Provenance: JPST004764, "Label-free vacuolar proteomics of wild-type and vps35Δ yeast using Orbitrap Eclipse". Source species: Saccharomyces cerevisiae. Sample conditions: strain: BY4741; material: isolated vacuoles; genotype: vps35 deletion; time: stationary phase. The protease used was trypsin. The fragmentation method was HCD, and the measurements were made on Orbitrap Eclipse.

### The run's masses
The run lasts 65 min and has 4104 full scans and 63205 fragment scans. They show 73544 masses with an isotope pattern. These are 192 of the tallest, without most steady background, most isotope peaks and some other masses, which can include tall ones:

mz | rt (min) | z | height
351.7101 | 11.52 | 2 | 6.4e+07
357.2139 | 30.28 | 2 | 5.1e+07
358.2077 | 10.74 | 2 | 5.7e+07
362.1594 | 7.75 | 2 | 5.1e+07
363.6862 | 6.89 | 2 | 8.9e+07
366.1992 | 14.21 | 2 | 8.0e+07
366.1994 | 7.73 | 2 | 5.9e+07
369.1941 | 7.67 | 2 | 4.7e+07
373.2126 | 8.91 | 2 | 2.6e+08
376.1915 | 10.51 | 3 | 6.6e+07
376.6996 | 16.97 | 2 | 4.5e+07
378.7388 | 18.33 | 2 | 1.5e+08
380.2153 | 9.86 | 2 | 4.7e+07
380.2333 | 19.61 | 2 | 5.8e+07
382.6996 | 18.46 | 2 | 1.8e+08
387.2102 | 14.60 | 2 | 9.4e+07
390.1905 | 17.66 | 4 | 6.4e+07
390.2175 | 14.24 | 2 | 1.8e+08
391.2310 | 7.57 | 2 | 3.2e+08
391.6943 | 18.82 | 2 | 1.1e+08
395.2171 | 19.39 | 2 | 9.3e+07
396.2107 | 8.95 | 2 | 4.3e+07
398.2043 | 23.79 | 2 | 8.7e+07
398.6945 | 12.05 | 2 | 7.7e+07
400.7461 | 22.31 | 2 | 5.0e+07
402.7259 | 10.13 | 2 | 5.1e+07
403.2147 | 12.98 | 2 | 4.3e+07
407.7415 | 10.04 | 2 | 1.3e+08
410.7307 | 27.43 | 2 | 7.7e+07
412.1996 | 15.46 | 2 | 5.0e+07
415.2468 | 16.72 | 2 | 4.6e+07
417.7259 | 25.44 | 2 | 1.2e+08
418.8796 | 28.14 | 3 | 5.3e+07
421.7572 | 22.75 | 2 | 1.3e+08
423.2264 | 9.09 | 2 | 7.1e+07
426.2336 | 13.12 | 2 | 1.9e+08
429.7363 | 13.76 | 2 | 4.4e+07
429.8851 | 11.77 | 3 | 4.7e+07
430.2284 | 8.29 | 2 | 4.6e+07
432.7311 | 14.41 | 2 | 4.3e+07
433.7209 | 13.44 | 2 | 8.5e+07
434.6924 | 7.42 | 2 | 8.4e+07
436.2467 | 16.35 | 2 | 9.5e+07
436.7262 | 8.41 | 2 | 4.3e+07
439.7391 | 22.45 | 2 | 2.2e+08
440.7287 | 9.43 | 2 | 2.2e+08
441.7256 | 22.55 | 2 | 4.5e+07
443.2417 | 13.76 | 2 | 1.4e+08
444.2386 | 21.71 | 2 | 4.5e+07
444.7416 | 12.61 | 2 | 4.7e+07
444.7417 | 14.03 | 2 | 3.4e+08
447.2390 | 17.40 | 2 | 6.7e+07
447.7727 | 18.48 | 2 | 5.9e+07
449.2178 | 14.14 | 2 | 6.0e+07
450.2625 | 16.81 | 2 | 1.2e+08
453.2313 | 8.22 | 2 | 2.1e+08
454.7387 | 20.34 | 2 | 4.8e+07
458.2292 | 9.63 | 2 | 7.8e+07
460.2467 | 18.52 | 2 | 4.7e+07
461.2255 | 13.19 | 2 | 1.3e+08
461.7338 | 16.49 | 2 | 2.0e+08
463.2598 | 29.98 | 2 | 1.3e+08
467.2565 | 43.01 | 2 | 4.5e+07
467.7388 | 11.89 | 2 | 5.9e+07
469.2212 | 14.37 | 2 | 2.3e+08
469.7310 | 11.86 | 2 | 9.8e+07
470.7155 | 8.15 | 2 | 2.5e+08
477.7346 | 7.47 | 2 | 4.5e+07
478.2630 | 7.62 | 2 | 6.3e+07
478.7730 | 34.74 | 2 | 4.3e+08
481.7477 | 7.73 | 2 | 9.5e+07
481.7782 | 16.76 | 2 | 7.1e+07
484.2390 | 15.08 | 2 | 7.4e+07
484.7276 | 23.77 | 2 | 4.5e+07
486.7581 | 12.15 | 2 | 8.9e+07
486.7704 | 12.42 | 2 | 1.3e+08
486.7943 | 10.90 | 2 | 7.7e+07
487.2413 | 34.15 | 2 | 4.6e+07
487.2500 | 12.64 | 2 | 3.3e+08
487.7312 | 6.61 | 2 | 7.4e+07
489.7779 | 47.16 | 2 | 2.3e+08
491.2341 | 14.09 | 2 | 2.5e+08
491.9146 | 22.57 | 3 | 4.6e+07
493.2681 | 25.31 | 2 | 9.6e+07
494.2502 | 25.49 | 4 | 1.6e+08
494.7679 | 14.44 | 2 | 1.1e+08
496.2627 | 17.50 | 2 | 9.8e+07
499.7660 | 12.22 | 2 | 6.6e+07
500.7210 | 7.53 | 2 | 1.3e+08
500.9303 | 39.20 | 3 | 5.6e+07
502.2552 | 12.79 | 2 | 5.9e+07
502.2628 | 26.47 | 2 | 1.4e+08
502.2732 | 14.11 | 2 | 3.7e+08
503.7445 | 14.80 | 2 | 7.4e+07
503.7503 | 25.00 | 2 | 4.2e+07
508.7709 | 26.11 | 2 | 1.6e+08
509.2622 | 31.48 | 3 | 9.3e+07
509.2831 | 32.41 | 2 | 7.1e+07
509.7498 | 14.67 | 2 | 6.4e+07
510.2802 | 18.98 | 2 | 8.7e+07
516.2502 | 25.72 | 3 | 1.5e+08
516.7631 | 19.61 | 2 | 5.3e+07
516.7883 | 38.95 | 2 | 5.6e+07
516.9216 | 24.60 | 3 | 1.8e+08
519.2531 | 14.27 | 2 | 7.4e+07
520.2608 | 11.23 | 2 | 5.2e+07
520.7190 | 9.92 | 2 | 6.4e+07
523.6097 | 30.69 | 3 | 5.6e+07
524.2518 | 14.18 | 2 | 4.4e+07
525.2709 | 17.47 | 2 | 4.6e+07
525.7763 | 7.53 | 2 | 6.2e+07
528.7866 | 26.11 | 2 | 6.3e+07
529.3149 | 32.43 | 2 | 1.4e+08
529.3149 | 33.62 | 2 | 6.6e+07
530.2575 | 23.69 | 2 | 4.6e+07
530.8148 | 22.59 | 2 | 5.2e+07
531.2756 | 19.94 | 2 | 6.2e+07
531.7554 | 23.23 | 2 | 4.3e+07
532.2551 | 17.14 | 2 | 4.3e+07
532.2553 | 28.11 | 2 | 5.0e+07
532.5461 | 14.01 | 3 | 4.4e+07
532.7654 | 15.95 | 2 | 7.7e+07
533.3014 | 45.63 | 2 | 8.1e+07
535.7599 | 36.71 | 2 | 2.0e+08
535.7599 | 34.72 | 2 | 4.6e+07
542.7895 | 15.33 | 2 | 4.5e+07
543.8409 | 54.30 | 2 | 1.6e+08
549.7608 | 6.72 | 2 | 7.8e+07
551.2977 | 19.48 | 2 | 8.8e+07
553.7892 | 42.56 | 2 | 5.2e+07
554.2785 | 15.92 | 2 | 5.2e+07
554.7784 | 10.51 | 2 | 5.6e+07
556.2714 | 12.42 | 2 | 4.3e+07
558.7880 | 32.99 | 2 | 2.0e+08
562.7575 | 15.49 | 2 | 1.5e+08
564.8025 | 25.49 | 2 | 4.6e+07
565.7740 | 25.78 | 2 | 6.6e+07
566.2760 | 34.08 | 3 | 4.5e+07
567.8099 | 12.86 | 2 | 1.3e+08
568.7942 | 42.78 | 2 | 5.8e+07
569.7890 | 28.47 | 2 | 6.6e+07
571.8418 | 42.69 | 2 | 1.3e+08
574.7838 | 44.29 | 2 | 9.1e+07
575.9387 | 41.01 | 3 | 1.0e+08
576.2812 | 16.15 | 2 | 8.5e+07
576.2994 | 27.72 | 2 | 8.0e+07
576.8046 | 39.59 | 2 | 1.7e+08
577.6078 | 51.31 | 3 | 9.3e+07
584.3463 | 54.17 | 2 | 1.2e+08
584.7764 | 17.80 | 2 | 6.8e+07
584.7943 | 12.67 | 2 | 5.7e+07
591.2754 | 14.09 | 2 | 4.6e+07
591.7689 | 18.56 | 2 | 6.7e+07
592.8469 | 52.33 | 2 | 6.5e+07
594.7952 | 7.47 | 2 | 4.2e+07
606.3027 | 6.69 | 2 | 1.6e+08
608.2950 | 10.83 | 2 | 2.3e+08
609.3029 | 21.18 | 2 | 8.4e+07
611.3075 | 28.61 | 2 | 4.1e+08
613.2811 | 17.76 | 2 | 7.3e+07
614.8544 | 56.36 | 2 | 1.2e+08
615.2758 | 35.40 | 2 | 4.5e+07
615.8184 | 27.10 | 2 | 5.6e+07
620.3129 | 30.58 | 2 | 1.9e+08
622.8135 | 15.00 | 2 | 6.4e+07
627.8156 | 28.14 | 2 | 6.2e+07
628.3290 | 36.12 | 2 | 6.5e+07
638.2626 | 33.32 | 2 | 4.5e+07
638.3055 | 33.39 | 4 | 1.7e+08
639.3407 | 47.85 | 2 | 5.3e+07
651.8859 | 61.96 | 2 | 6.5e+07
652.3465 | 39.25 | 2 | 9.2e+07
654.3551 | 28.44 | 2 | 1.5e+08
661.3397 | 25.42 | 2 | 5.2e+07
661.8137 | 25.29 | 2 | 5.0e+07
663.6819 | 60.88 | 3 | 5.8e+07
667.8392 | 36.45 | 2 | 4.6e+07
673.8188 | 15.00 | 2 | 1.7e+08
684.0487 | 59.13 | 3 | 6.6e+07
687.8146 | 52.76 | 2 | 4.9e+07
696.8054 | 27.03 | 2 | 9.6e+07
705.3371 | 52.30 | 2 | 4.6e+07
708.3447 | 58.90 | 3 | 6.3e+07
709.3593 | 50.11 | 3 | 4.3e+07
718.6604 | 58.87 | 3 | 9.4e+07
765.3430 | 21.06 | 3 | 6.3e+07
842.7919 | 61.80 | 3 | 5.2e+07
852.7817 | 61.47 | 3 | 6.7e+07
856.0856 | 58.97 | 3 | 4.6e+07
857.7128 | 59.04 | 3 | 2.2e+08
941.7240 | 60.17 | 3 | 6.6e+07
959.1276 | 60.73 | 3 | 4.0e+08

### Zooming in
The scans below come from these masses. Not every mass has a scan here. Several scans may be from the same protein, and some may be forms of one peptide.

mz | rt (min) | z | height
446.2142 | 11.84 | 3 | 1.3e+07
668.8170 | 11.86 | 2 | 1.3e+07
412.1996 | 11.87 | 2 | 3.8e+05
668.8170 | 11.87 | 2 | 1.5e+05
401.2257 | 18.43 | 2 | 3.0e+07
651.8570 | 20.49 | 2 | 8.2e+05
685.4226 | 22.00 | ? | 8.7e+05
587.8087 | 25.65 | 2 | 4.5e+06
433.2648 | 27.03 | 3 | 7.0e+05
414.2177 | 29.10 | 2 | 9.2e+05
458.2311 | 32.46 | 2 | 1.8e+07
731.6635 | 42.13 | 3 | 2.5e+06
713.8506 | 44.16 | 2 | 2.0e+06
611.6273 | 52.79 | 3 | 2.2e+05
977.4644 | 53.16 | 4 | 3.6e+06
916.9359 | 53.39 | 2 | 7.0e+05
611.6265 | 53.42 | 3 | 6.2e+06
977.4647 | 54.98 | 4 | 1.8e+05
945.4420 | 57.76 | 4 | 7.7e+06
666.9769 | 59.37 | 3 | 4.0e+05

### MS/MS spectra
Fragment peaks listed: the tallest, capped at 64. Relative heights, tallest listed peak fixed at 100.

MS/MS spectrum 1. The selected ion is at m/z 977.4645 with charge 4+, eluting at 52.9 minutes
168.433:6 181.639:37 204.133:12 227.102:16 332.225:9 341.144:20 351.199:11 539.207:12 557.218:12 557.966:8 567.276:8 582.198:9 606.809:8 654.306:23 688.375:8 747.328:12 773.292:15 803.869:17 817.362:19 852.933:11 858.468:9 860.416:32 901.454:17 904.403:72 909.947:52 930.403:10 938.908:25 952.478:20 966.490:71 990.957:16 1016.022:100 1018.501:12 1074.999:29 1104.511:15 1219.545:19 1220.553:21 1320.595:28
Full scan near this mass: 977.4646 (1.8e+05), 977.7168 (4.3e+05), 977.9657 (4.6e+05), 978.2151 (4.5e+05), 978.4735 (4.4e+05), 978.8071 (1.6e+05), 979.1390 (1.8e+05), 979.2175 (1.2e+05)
Fragment matches: 1016.022 b18^2 | 904.403 y8 | 966.490 b17^2 | 909.947 b16^2 | 860.416 b15^2 | 1320.595 y12 | 938.908 y17^2 | 654.306 y6 | 1220.553 y11 13C | 341.144 int PEN | 817.362 y7 | 1219.545 y11 | 803.869 b14^2 | 227.102 int PE | 1104.511 y10 | 747.328 b13^2 | 557.218 int PENSE | 204.133 y2 | 351.199 y3 | 930.403 y17-NH3^2 | 567.276 y5
Shortlist:
1. KTPHQWEYGDHGGILVLVPENSETDSISYSTDFGK	0.90

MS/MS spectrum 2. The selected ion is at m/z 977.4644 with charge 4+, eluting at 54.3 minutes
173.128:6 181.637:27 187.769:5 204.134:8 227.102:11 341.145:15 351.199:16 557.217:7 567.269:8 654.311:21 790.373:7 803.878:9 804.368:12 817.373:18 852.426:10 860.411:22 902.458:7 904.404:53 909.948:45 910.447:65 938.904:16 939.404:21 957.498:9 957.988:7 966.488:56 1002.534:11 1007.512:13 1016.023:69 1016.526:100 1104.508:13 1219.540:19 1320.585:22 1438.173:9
Same precursor as scan 1. Shared peaks include scan 1's y5, y6, y7, y8, y10, y11, y12 and y17^2.
Fragment matches: 1016.526 b18^2 13C | 1016.023 b18^2 | 910.447 b16^2 13C | 966.488 b17^2 | 904.404 y8 | 909.948 b16^2 | 1320.585 y12 | 860.411 b15^2 | 654.311 y6 | 939.404 y17^2 13C | 1219.540 y11 | 817.373 y7 | 938.904 y17^2 | 351.199 y3 | 341.145 int PEN | 1104.508 y10 | 1007.512 b18-NH3^2 | 227.102 int PE | 957.498 b17-H2O^2 | 803.878 b14^2 | 204.134 y2 | 567.269 y5 | 557.217 int PENSE | 957.988 b17-NH3^2
Shortlist:
1. KTPHQWEYGDHGGILVLVPENSETDSISYSTDFGK	0.90

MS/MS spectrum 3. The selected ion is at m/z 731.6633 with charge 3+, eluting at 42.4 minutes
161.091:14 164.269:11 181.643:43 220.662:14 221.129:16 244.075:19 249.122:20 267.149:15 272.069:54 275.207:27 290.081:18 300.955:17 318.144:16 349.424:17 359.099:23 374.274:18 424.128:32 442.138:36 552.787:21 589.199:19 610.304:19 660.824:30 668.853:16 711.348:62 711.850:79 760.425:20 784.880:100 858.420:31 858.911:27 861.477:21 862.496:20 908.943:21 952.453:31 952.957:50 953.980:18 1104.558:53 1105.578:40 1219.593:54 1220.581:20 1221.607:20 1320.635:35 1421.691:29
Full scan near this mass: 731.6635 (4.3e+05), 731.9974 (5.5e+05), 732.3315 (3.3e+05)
Fragment matches: 784.880 y14^2 | 711.850 y13^2 13C | 711.348 y13^2 | 1219.593 y11 | 272.069 b2-H2O | 1104.558 y10 | 952.957 y17^2 13C | 1320.635 y12 | 952.453 y17^2 | 858.420 y15^2 | 660.824 y12^2 | 1421.691 y13 | 275.207 y2 | 359.099 b3-H2O | 908.943 y16^2 | 861.477 y7 | 552.787 y10^2 | 249.122 int TF | 760.425 y6 | 610.304 y11^2 | 290.081 b2 | 374.274 y3 | 221.129 int TF-CO
Shortlist:
1. EC(cam)STFFTTDGGETWAEVKK	0.99

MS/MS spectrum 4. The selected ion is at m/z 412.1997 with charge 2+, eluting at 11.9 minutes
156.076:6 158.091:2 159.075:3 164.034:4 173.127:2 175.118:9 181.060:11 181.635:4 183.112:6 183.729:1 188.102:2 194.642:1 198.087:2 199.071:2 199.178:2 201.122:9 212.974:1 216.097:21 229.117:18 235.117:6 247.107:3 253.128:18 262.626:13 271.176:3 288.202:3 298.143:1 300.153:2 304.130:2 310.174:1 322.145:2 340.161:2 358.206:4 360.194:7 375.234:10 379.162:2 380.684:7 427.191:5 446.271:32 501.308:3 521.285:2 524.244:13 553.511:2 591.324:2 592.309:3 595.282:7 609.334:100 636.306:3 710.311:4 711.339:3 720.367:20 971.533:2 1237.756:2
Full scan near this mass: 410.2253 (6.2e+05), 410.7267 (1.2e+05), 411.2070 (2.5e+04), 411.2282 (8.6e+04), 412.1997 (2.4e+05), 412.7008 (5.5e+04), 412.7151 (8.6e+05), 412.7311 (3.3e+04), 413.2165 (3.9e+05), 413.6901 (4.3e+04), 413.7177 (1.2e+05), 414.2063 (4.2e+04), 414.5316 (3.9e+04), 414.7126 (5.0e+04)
Fragment matches: 229.117 b2 | 253.128 y2 | 524.244 y5 | 262.626 y5^2 | 201.122 a2 | 595.282 y6 | 156.076 y1 | 235.117 y2-H2O | 427.191 y4 | 710.311 y7 | 322.145 y3-H2O | 340.161 y3 | 300.153 b3 | 298.143 y6^2
Shortlist:
1. LDAPSSPH	0.99

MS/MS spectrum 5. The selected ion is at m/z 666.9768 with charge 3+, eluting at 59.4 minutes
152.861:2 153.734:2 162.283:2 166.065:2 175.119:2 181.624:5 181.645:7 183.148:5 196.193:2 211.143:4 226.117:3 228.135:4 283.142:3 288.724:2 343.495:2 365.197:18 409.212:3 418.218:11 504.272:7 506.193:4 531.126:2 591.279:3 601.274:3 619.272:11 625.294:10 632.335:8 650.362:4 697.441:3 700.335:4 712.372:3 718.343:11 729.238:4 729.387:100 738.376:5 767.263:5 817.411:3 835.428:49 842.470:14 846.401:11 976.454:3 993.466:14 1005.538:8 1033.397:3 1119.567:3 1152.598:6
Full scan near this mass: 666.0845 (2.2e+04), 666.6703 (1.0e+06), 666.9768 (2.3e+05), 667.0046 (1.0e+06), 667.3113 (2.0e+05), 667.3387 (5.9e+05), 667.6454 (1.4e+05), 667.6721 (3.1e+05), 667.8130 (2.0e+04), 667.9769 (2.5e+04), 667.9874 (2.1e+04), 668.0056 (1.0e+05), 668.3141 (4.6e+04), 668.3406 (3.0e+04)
Fragment matches: 835.428 y7 | 418.218 y7^2 | 625.294 y5 | 738.376 y6 | 767.263 b6 | 817.411 y7-H2O | 1033.397 b9-H2O | 409.212 y3 | 1119.567 y10 | 175.119 y1
Shortlist:
1. TDENC(cam)FIGNIPLSEFSR	0.90

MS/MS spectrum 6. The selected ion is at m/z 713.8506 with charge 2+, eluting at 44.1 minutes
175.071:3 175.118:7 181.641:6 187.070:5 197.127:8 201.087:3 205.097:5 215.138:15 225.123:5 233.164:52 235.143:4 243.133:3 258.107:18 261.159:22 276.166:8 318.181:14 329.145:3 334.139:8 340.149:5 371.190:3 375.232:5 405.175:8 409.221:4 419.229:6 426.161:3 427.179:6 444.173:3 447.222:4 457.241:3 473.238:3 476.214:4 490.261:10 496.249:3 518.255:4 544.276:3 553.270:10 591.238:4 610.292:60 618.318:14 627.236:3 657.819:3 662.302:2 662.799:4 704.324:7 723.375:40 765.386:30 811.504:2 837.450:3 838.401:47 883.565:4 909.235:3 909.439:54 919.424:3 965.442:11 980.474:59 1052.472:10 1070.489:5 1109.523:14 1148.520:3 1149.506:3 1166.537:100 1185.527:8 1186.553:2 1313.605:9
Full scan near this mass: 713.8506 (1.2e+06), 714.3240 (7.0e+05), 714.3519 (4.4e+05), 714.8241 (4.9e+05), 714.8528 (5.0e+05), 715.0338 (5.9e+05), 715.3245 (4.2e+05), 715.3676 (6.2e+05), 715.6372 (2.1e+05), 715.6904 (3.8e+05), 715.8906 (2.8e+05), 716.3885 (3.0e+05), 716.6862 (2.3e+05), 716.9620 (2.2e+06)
Fragment matches: 1166.537 y12 | 610.292 y6 | 980.474 y10 | 909.439 y9 | 233.164 a2 | 838.401 y8 | 723.375 y7 | 261.159 b2 | 258.107 int GEA | 1109.523 y11 | 318.181 b3 | 553.270 y5 | 490.261 a5 | 1313.605 y13 | 334.139 int FGE | 405.175 int FGEA | 175.118 y1 | 704.324 b7 | 419.229 a4 | 205.097 int FG | 187.070 int GE | 518.255 b5 | 447.222 b4 | 409.221 y3 | 1149.506 y12-NH3 | 371.190 int AADI | 201.087 int EA | 496.249 y4 | 1148.520 y12-H2O | 329.145 int GEAA | 175.071 int SS
Shortlist:
1. LFGEAADIGGSSFR	0.99

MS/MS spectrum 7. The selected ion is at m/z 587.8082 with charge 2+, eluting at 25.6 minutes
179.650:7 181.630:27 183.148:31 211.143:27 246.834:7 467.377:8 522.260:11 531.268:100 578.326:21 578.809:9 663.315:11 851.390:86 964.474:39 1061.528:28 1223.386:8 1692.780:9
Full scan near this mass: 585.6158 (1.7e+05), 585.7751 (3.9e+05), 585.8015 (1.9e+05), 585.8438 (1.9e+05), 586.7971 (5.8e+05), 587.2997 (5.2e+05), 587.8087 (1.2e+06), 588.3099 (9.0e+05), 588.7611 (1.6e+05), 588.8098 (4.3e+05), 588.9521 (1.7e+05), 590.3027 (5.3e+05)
Fragment matches: 531.268 y10^2 | 851.390 y8 | 964.474 y9 | 183.148 a2 | 1061.528 y10 | 211.143 b2 | 522.260 y10-H2O^2 | 663.315 y6 | 578.809 precursor-H2O^2
Shortlist:
1. IPLSTC(cam)EGGLK	0.90

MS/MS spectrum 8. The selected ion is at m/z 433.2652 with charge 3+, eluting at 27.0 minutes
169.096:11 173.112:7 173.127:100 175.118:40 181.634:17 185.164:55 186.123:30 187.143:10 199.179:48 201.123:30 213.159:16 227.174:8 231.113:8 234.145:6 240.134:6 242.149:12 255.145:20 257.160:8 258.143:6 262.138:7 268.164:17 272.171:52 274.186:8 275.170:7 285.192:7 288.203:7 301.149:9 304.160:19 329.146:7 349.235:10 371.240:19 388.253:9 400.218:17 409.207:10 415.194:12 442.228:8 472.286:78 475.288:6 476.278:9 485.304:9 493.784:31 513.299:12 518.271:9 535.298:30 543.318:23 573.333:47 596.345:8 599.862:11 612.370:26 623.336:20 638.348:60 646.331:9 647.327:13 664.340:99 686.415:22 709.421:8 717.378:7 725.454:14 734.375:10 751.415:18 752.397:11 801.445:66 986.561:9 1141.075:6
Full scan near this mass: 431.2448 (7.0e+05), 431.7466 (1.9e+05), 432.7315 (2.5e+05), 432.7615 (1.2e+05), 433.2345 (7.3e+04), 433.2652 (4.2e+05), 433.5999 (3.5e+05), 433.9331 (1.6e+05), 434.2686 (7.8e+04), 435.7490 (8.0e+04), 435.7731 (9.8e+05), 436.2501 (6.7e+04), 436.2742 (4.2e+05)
Fragment matches: 173.127 int TV-CO | 472.286 y4 | 801.445 y7 | 185.164 a2 | 272.171 y2 | 573.333 y5 | 175.118 y1 | 493.784 y8^2 | 201.123 int TV | 186.123 y3^2 | 612.370 b5 | 543.318 y9^2 | 686.415 y6 | 255.145 y2-NH3 | 371.240 y3 | 400.218 int VK(cam)D | 213.159 b2 | 725.454 b6 | 513.299 int LVK(cam)D | 599.862 y10^2 | 986.561 y8 | 301.149 int K(cam)D | 285.192 int VK(cam)
Shortlist:
1. VLVK(cam)DITTVPR	0.90

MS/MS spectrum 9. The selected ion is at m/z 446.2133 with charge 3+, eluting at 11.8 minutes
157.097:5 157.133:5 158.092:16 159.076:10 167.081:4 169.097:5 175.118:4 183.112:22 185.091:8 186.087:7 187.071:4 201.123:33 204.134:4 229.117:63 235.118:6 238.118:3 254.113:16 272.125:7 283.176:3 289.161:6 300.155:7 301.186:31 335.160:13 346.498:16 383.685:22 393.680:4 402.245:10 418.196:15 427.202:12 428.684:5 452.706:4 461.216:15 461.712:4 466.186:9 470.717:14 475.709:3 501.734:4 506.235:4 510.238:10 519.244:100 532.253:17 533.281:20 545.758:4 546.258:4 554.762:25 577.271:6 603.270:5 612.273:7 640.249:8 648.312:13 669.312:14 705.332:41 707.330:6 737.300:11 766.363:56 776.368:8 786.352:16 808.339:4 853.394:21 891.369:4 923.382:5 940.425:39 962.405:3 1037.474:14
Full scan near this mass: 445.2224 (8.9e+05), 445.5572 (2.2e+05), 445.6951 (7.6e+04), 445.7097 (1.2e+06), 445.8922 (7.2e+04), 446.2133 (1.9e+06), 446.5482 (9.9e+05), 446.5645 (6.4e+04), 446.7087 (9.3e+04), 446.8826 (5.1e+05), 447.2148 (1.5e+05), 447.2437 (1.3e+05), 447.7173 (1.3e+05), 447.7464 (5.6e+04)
Against scan 4, this peptide measures about 513.23 Da heavier. The peaks in common include that scan's b2 and b3. Shifted by that mass: scan 4's y1 to 669.312 (y6 here), y2 to 766.363 (y7 here), y3 to 853.394 (y8 here), y4 to 940.425 (y9 here), y5 to 1037.474 (y10 here).
Fragment matches: 519.244 y10^2 | 229.117 b2 | 766.363 y7 | 940.425 y9 | 201.123 a2 | 301.186 y3 | 554.762 y11^2 | 383.685 y7^2 | 853.394 y8 | 532.253 y5 | 346.498 y10^3 | 254.113 int PSS-H2O | 418.196 y8-H2O^2 | 461.216 y4 | 1037.474 y10 | 470.717 y9^2 | 669.312 y6 | 335.160 y6^2 | 427.202 y8^2 | 159.076 int DA-CO | 510.238 y10-H2O^2 | 466.186 int PHAC(cam) | 185.091 int PS | 272.125 int PSS | 612.273 y12^2 | 300.155 b3 | 235.118 int PH | 577.271 int PSSPHA | 603.270 y12-H2O^2 | 157.097 int PS-CO | 169.097 int AP | 187.071 int DA | 204.134 y2 | 461.712 y9-H2O^2 | 167.081 int PS-H2O | 546.258 y11-H2O^2 13C | 545.758 y11-H2O^2 | 506.235 int PSSPH | 283.176 y3-H2O
Shortlist:
1. LDAPSSPHAC(cam)PGK	0.99
Probable second peptide in the scan: NAGDMINR (2+), giving 175.118 y1 | 186.087 b2 | 289.161 y2 | 402.245 y3 | 533.281 y4 | 648.312 y5 | 705.332 y6 | 776.368 y7

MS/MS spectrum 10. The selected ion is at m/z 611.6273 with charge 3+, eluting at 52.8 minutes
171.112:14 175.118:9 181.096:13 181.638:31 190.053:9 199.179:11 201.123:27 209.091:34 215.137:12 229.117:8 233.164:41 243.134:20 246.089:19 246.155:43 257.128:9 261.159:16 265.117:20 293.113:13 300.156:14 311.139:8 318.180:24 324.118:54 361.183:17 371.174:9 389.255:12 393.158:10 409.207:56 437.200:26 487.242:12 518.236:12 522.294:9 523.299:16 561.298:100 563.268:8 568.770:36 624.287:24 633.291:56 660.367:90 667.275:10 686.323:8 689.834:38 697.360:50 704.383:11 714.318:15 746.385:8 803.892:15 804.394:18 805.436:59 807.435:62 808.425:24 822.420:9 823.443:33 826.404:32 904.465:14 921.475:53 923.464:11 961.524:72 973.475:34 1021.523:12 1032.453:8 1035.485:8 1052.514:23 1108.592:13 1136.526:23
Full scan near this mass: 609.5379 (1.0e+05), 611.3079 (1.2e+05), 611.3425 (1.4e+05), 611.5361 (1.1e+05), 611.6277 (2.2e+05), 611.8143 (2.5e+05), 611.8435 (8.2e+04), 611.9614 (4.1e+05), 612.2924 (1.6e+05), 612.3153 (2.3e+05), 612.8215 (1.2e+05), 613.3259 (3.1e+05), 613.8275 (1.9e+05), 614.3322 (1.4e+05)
Fragment matches: 633.291 y10^2 | 324.118 b3-H2O | 697.360 y6 | 689.834 y11^2 | 568.770 y9^2 | 973.475 y8 | 209.091 b2-H2O | 826.404 y7 | 437.200 b4-H2O | 624.287 y10-H2O^2 | 1136.526 b9 | 804.394 y13^2 13C | 523.299 y4 | 803.892 y13^2 | 487.242 y8^2 | 746.385 y12^2
Shortlist:
1. EPDLIEYFESSGYRK	0.99

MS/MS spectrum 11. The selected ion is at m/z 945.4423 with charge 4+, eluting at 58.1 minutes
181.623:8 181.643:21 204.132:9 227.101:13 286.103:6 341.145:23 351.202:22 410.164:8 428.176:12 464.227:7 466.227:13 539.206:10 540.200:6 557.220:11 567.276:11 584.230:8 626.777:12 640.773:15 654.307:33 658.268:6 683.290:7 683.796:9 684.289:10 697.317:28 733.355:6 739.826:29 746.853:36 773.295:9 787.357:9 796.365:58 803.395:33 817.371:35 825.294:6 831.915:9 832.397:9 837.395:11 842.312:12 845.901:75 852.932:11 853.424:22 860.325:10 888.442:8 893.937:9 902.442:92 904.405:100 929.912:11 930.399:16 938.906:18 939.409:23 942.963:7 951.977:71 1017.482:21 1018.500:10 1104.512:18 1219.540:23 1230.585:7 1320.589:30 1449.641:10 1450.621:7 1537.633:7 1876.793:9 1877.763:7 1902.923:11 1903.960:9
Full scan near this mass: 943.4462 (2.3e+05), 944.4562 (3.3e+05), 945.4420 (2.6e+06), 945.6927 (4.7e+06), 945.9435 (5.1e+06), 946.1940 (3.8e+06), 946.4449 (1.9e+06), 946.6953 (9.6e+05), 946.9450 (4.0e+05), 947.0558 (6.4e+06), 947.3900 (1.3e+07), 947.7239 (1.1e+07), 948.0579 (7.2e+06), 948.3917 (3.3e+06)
Compared with scan 2, this peptide measures about 128.09 Da lighter. Shared peaks include scan 2's y5, y6, y7, y8, y10, y11, y12 and y17^2. Moved by the same mass, divided by the ion's charge: scan 2's b14^2 to 739.826 (b13^2 here), b15^2 to 796.365 (b14^2 here), b16^2 to 845.901 (b15^2 here), b17^2 to 902.442 (b16^2 here), b18^2 to 951.977 (b17^2 here).
Fragment matches: 904.405 y8 | 902.442 b16^2 | 845.901 b15^2 | 951.977 b17^2 | 796.365 b14^2 | 817.371 y7 | 654.307 y6 | 1320.589 y12 | 739.826 b13^2 | 341.145 int PEN | 1219.540 y11 | 939.409 y17^2 13C | 351.202 y3 | 1017.482 y9 | 1104.512 y10 | 938.906 y17^2 | 930.399 y17-NH3^2 | 227.101 int PE | 466.227 y4 | 428.176 int PENS | 929.912 y17-H2O^2 | 557.220 int PENSE | 837.395 b15-NH3^2 | 1902.923 b17 | 567.276 y5 | 1449.641 y13 | 204.132 y2 | 787.357 b14-H2O^2 | 893.937 b16-NH3^2 | 1876.793 y17 | 683.796 b12^2 13C | 464.227 b4 | 942.963 b17-H2O^2 | 683.290 b12^2 | 658.268 int PENSET
Shortlist:
1. TPHQWEYGDHGGILVLVPENSETDSISYSTDFGK	0.99

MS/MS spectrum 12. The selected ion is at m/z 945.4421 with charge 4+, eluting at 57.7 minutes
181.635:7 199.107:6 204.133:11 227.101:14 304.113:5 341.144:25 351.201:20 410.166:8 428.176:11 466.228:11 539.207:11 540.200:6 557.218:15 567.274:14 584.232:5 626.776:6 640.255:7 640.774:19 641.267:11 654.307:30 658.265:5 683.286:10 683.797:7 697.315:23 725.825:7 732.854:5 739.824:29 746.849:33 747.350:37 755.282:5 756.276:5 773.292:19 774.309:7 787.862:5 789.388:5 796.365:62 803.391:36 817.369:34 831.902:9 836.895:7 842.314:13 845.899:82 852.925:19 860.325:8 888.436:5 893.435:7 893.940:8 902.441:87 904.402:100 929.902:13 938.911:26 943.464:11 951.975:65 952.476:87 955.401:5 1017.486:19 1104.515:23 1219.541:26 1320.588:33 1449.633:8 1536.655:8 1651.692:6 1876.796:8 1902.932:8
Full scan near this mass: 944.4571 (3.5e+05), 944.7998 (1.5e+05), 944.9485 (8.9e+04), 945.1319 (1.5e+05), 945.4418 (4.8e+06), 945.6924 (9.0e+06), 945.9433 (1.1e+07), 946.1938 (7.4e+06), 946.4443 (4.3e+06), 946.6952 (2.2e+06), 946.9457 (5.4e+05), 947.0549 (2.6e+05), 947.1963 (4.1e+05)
Same precursor as scan 11 and at about the same time. Shared peaks include scan 11's y8, y9, y10, y11, y12, y13, y17 and y17^2.
Fragment matches: 904.402 y8 | 952.476 b17^2 13C | 902.441 b16^2 | 845.899 b15^2 | 951.975 b17^2 | 796.365 b14^2 | 817.369 y7 | 1320.588 y12 | 654.307 y6 | 739.824 b13^2 | 1219.541 y11 | 938.911 y17^2 | 341.144 int PEN | 1104.515 y10 | 351.201 y3 | 1017.486 y9 | 557.218 int PENSE | 227.101 int PE | 567.274 y5 | 929.902 y17-H2O^2 | 943.464 b17-NH3^2 | 204.133 y2 | 466.228 y4 | 428.176 int PENS | 683.286 b12^2 | 893.940 b16-H2O^2 13C | 1876.796 y17 | 1902.932 b17 | 1536.655 y14 | 1449.633 y13 | 836.895 b15-H2O^2 | 893.435 b16-H2O^2 | 199.107 b2 | 658.265 int PENSET | 304.113 int TDS
Shortlist:
1. TPHQWEYGDHGGILVLVPENSETDSISYSTDFGK	0.98

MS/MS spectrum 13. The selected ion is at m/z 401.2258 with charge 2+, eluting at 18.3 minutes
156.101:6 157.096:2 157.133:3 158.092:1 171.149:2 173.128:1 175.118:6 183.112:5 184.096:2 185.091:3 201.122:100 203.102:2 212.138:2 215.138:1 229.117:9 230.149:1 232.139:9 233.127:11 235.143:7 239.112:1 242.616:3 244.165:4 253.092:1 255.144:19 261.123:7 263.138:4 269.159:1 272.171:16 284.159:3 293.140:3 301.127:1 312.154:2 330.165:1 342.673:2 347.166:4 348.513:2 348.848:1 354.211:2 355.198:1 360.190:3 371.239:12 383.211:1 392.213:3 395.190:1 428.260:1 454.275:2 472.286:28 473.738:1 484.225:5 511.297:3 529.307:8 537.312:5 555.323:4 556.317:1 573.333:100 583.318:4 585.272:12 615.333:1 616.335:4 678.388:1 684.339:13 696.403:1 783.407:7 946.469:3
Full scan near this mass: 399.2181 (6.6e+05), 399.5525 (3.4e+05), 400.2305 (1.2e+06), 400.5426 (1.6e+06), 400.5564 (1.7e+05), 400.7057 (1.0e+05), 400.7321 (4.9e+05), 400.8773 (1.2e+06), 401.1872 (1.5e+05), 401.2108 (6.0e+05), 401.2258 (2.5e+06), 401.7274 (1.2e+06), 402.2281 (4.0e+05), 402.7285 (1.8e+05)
Relative to scan 8, the neutral mass is about 496.34 Da lighter. The peaks in common include that scan's y1, y2, y3, y4 and y5. Moved by the same mass: scan 8's b6 to 229.117 (b2 here).
Fragment matches: 573.333 y5 | 201.122 a2 | 472.286 y4 | 255.144 y2-NH3 | 272.171 y2 | 371.239 y3 | 229.117 b2 | 175.118 y1 | 555.323 y5-H2O | 185.091 int TT-H2O | 203.102 int TT | 454.275 y4-H2O | 312.154 b3-H2O | 354.211 y3-NH3 | 158.092 y1-NH3 | 330.165 b3 | 215.138 int IT
Shortlist:
1. DITTVPR	0.99

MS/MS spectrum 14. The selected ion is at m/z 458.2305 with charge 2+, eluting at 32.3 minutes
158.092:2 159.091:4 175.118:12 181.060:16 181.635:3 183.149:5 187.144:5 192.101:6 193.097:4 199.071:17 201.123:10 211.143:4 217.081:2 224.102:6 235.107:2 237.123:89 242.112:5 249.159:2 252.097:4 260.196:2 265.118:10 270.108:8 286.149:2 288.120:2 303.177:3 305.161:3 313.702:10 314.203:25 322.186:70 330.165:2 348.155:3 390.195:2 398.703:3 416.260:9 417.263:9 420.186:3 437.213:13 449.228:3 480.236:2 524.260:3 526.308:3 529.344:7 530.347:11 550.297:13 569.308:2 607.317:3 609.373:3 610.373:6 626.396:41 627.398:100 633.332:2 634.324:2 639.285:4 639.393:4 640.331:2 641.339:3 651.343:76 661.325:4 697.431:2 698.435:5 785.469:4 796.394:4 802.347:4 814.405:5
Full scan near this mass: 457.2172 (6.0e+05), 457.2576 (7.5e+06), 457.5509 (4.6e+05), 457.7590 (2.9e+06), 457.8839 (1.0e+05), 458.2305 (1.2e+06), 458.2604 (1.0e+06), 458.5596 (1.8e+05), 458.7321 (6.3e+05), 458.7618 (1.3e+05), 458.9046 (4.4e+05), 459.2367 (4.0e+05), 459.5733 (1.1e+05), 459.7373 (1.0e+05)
Fragment matches: 237.123 a2 | 651.343 y5 | 322.186 y2 | 550.297 y4 | 437.213 y3 | 175.118 y1 | 265.118 b2 | 814.405 y6 | 796.394 y6-H2O | 398.703 y6-H2O^2 | 348.155 b3-H2O | 305.161 y2-NH3 | 420.186 y3-NH3 | 449.228 precursor-H2O^2 | 158.092 y1-NH3 | 634.324 y5-NH3 | 330.165 int TID | 633.332 y5-H2O
Shortlist:
1. TYTIDFR	0.99

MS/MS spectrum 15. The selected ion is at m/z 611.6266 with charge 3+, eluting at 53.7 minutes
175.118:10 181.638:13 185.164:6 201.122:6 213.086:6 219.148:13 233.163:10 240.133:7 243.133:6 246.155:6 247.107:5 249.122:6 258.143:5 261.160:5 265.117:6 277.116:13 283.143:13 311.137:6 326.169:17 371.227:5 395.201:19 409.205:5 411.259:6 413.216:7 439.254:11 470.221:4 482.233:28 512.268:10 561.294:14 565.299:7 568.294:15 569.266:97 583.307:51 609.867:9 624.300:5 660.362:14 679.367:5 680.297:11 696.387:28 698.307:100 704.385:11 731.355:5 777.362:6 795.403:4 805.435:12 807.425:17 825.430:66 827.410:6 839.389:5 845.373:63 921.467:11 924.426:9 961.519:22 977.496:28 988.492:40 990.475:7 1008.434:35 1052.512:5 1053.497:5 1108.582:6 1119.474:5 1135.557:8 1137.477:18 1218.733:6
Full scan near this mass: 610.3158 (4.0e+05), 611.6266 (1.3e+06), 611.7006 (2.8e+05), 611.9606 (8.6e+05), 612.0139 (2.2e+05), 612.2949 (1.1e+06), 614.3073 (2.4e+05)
Fragment matches: 698.307 y6 | 569.266 y5 | 825.430 b7 | 845.373 y7 | 583.307 b5 | 988.492 b8 | 1008.434 y8 | 696.387 b6 | 482.233 y4 | 395.201 y3 | 1137.477 y9 | 807.425 b7-H2O | 326.169 int PDL | 568.294 int PDLIE | 277.116 int FE | 283.143 int YF-CO | 439.254 int PDLI | 680.297 y6-H2O | 175.118 y1 | 1135.557 b9 | 240.133 b2-H2O | 565.299 b5-H2O | 413.216 b7^2 | 213.086 int PD | 249.122 int FE-CO | 243.133 int IE | 311.137 int YF | 679.367 b6-NH3 | 258.143 b2 | 1119.474 y9-H2O | 731.355 int PDLIEY | 470.221 b4
Shortlist:
1. KEPDLIEYFESSGYR	0.99

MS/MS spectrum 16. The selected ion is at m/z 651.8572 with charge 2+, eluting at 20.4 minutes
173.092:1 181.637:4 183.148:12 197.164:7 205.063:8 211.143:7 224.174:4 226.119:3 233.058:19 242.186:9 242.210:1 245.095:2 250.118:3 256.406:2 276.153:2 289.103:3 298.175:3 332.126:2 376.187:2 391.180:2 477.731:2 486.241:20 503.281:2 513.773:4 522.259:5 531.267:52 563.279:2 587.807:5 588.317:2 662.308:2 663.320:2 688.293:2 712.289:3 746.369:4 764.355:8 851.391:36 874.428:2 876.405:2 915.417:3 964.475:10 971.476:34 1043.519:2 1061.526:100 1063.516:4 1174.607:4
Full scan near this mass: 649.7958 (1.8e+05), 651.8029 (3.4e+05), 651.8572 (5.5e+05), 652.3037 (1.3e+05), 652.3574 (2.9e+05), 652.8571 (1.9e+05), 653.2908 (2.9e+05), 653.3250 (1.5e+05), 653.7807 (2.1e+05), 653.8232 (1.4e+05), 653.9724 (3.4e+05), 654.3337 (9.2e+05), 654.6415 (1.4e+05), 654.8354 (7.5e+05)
Relative to scan 7, the neutral mass is about 128.10 Da heavier. Shared peaks include scan 7's y8, y9, y10 and y10^2.
Fragment matches: 1061.526 y10 | 531.267 y10^2 | 851.391 y8 | 183.148 int IP-CO | 964.475 y9 | 242.186 b2 | 764.355 y7 | 211.143 int IP | 522.259 b10^2 | 587.807 y11^2 | 1174.607 y11 | 224.174 b2-H2O | 298.175 int PLS | 1043.519 b10 | 688.293 int PLSTC(cam)E | 503.281 y5
Shortlist:
1. KIPLSTC(cam)EGGLK	0.99

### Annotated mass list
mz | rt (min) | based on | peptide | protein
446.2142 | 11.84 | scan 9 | LDAPSSPHAC(cam)PGK | PEP1
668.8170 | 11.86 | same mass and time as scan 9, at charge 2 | LDAPSSPHAC(cam)PGK | PEP1
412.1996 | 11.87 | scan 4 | LDAPSSPH | PEP1
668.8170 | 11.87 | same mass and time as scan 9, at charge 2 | LDAPSSPHAC(cam)PGK | PEP1
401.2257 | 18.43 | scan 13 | DITTVPR | PEP1
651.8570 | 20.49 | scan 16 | KIPLSTC(cam)EGGLK | PEP1
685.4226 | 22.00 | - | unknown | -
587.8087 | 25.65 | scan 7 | IPLSTC(cam)EGGLK | PEP1
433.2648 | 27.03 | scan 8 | VLVK(cam)DITTVPR | PEP1
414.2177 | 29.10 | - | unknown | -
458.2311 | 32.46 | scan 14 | TYTIDFR | PEP1 (or a close relative)
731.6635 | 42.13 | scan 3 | EC(cam)STFFTTDGGETWAEVKK | PEP1
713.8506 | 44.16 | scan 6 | LFGEAADIGGSSFR | PEP1
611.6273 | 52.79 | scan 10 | EPDLIEYFESSGYRK | PEP1
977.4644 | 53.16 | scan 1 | KTPHQWEYGDHGGILVLVPENSETDSISYSTDFGK | PEP1
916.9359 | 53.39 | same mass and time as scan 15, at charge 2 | KEPDLIEYFESSGYR | PEP1
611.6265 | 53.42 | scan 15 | KEPDLIEYFESSGYR | PEP1
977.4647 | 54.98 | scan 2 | KTPHQWEYGDHGGILVLVPENSETDSISYSTDFGK | PEP1
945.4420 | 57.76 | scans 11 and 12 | TPHQWEYGDHGGILVLVPENSETDSISYSTDFGK | PEP1
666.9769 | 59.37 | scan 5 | TDENC(cam)FIGNIPLSEFSR | PEP1

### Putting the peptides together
- Scans 1, 2, 3, 4, 5, 6, 7, 8, 9, 10, 11, 12, 13, 14, 15 and 16: 14 peptides of Vacuolar protein sorting/targeting protein VPS10 (PEP1, P32319). These scans cover residues 1139-1191, 1203-1213, 1221-1241, 1283-1299 and 1342-1381 of its 1579 residues. 1 of the peptides could also come from a close relative.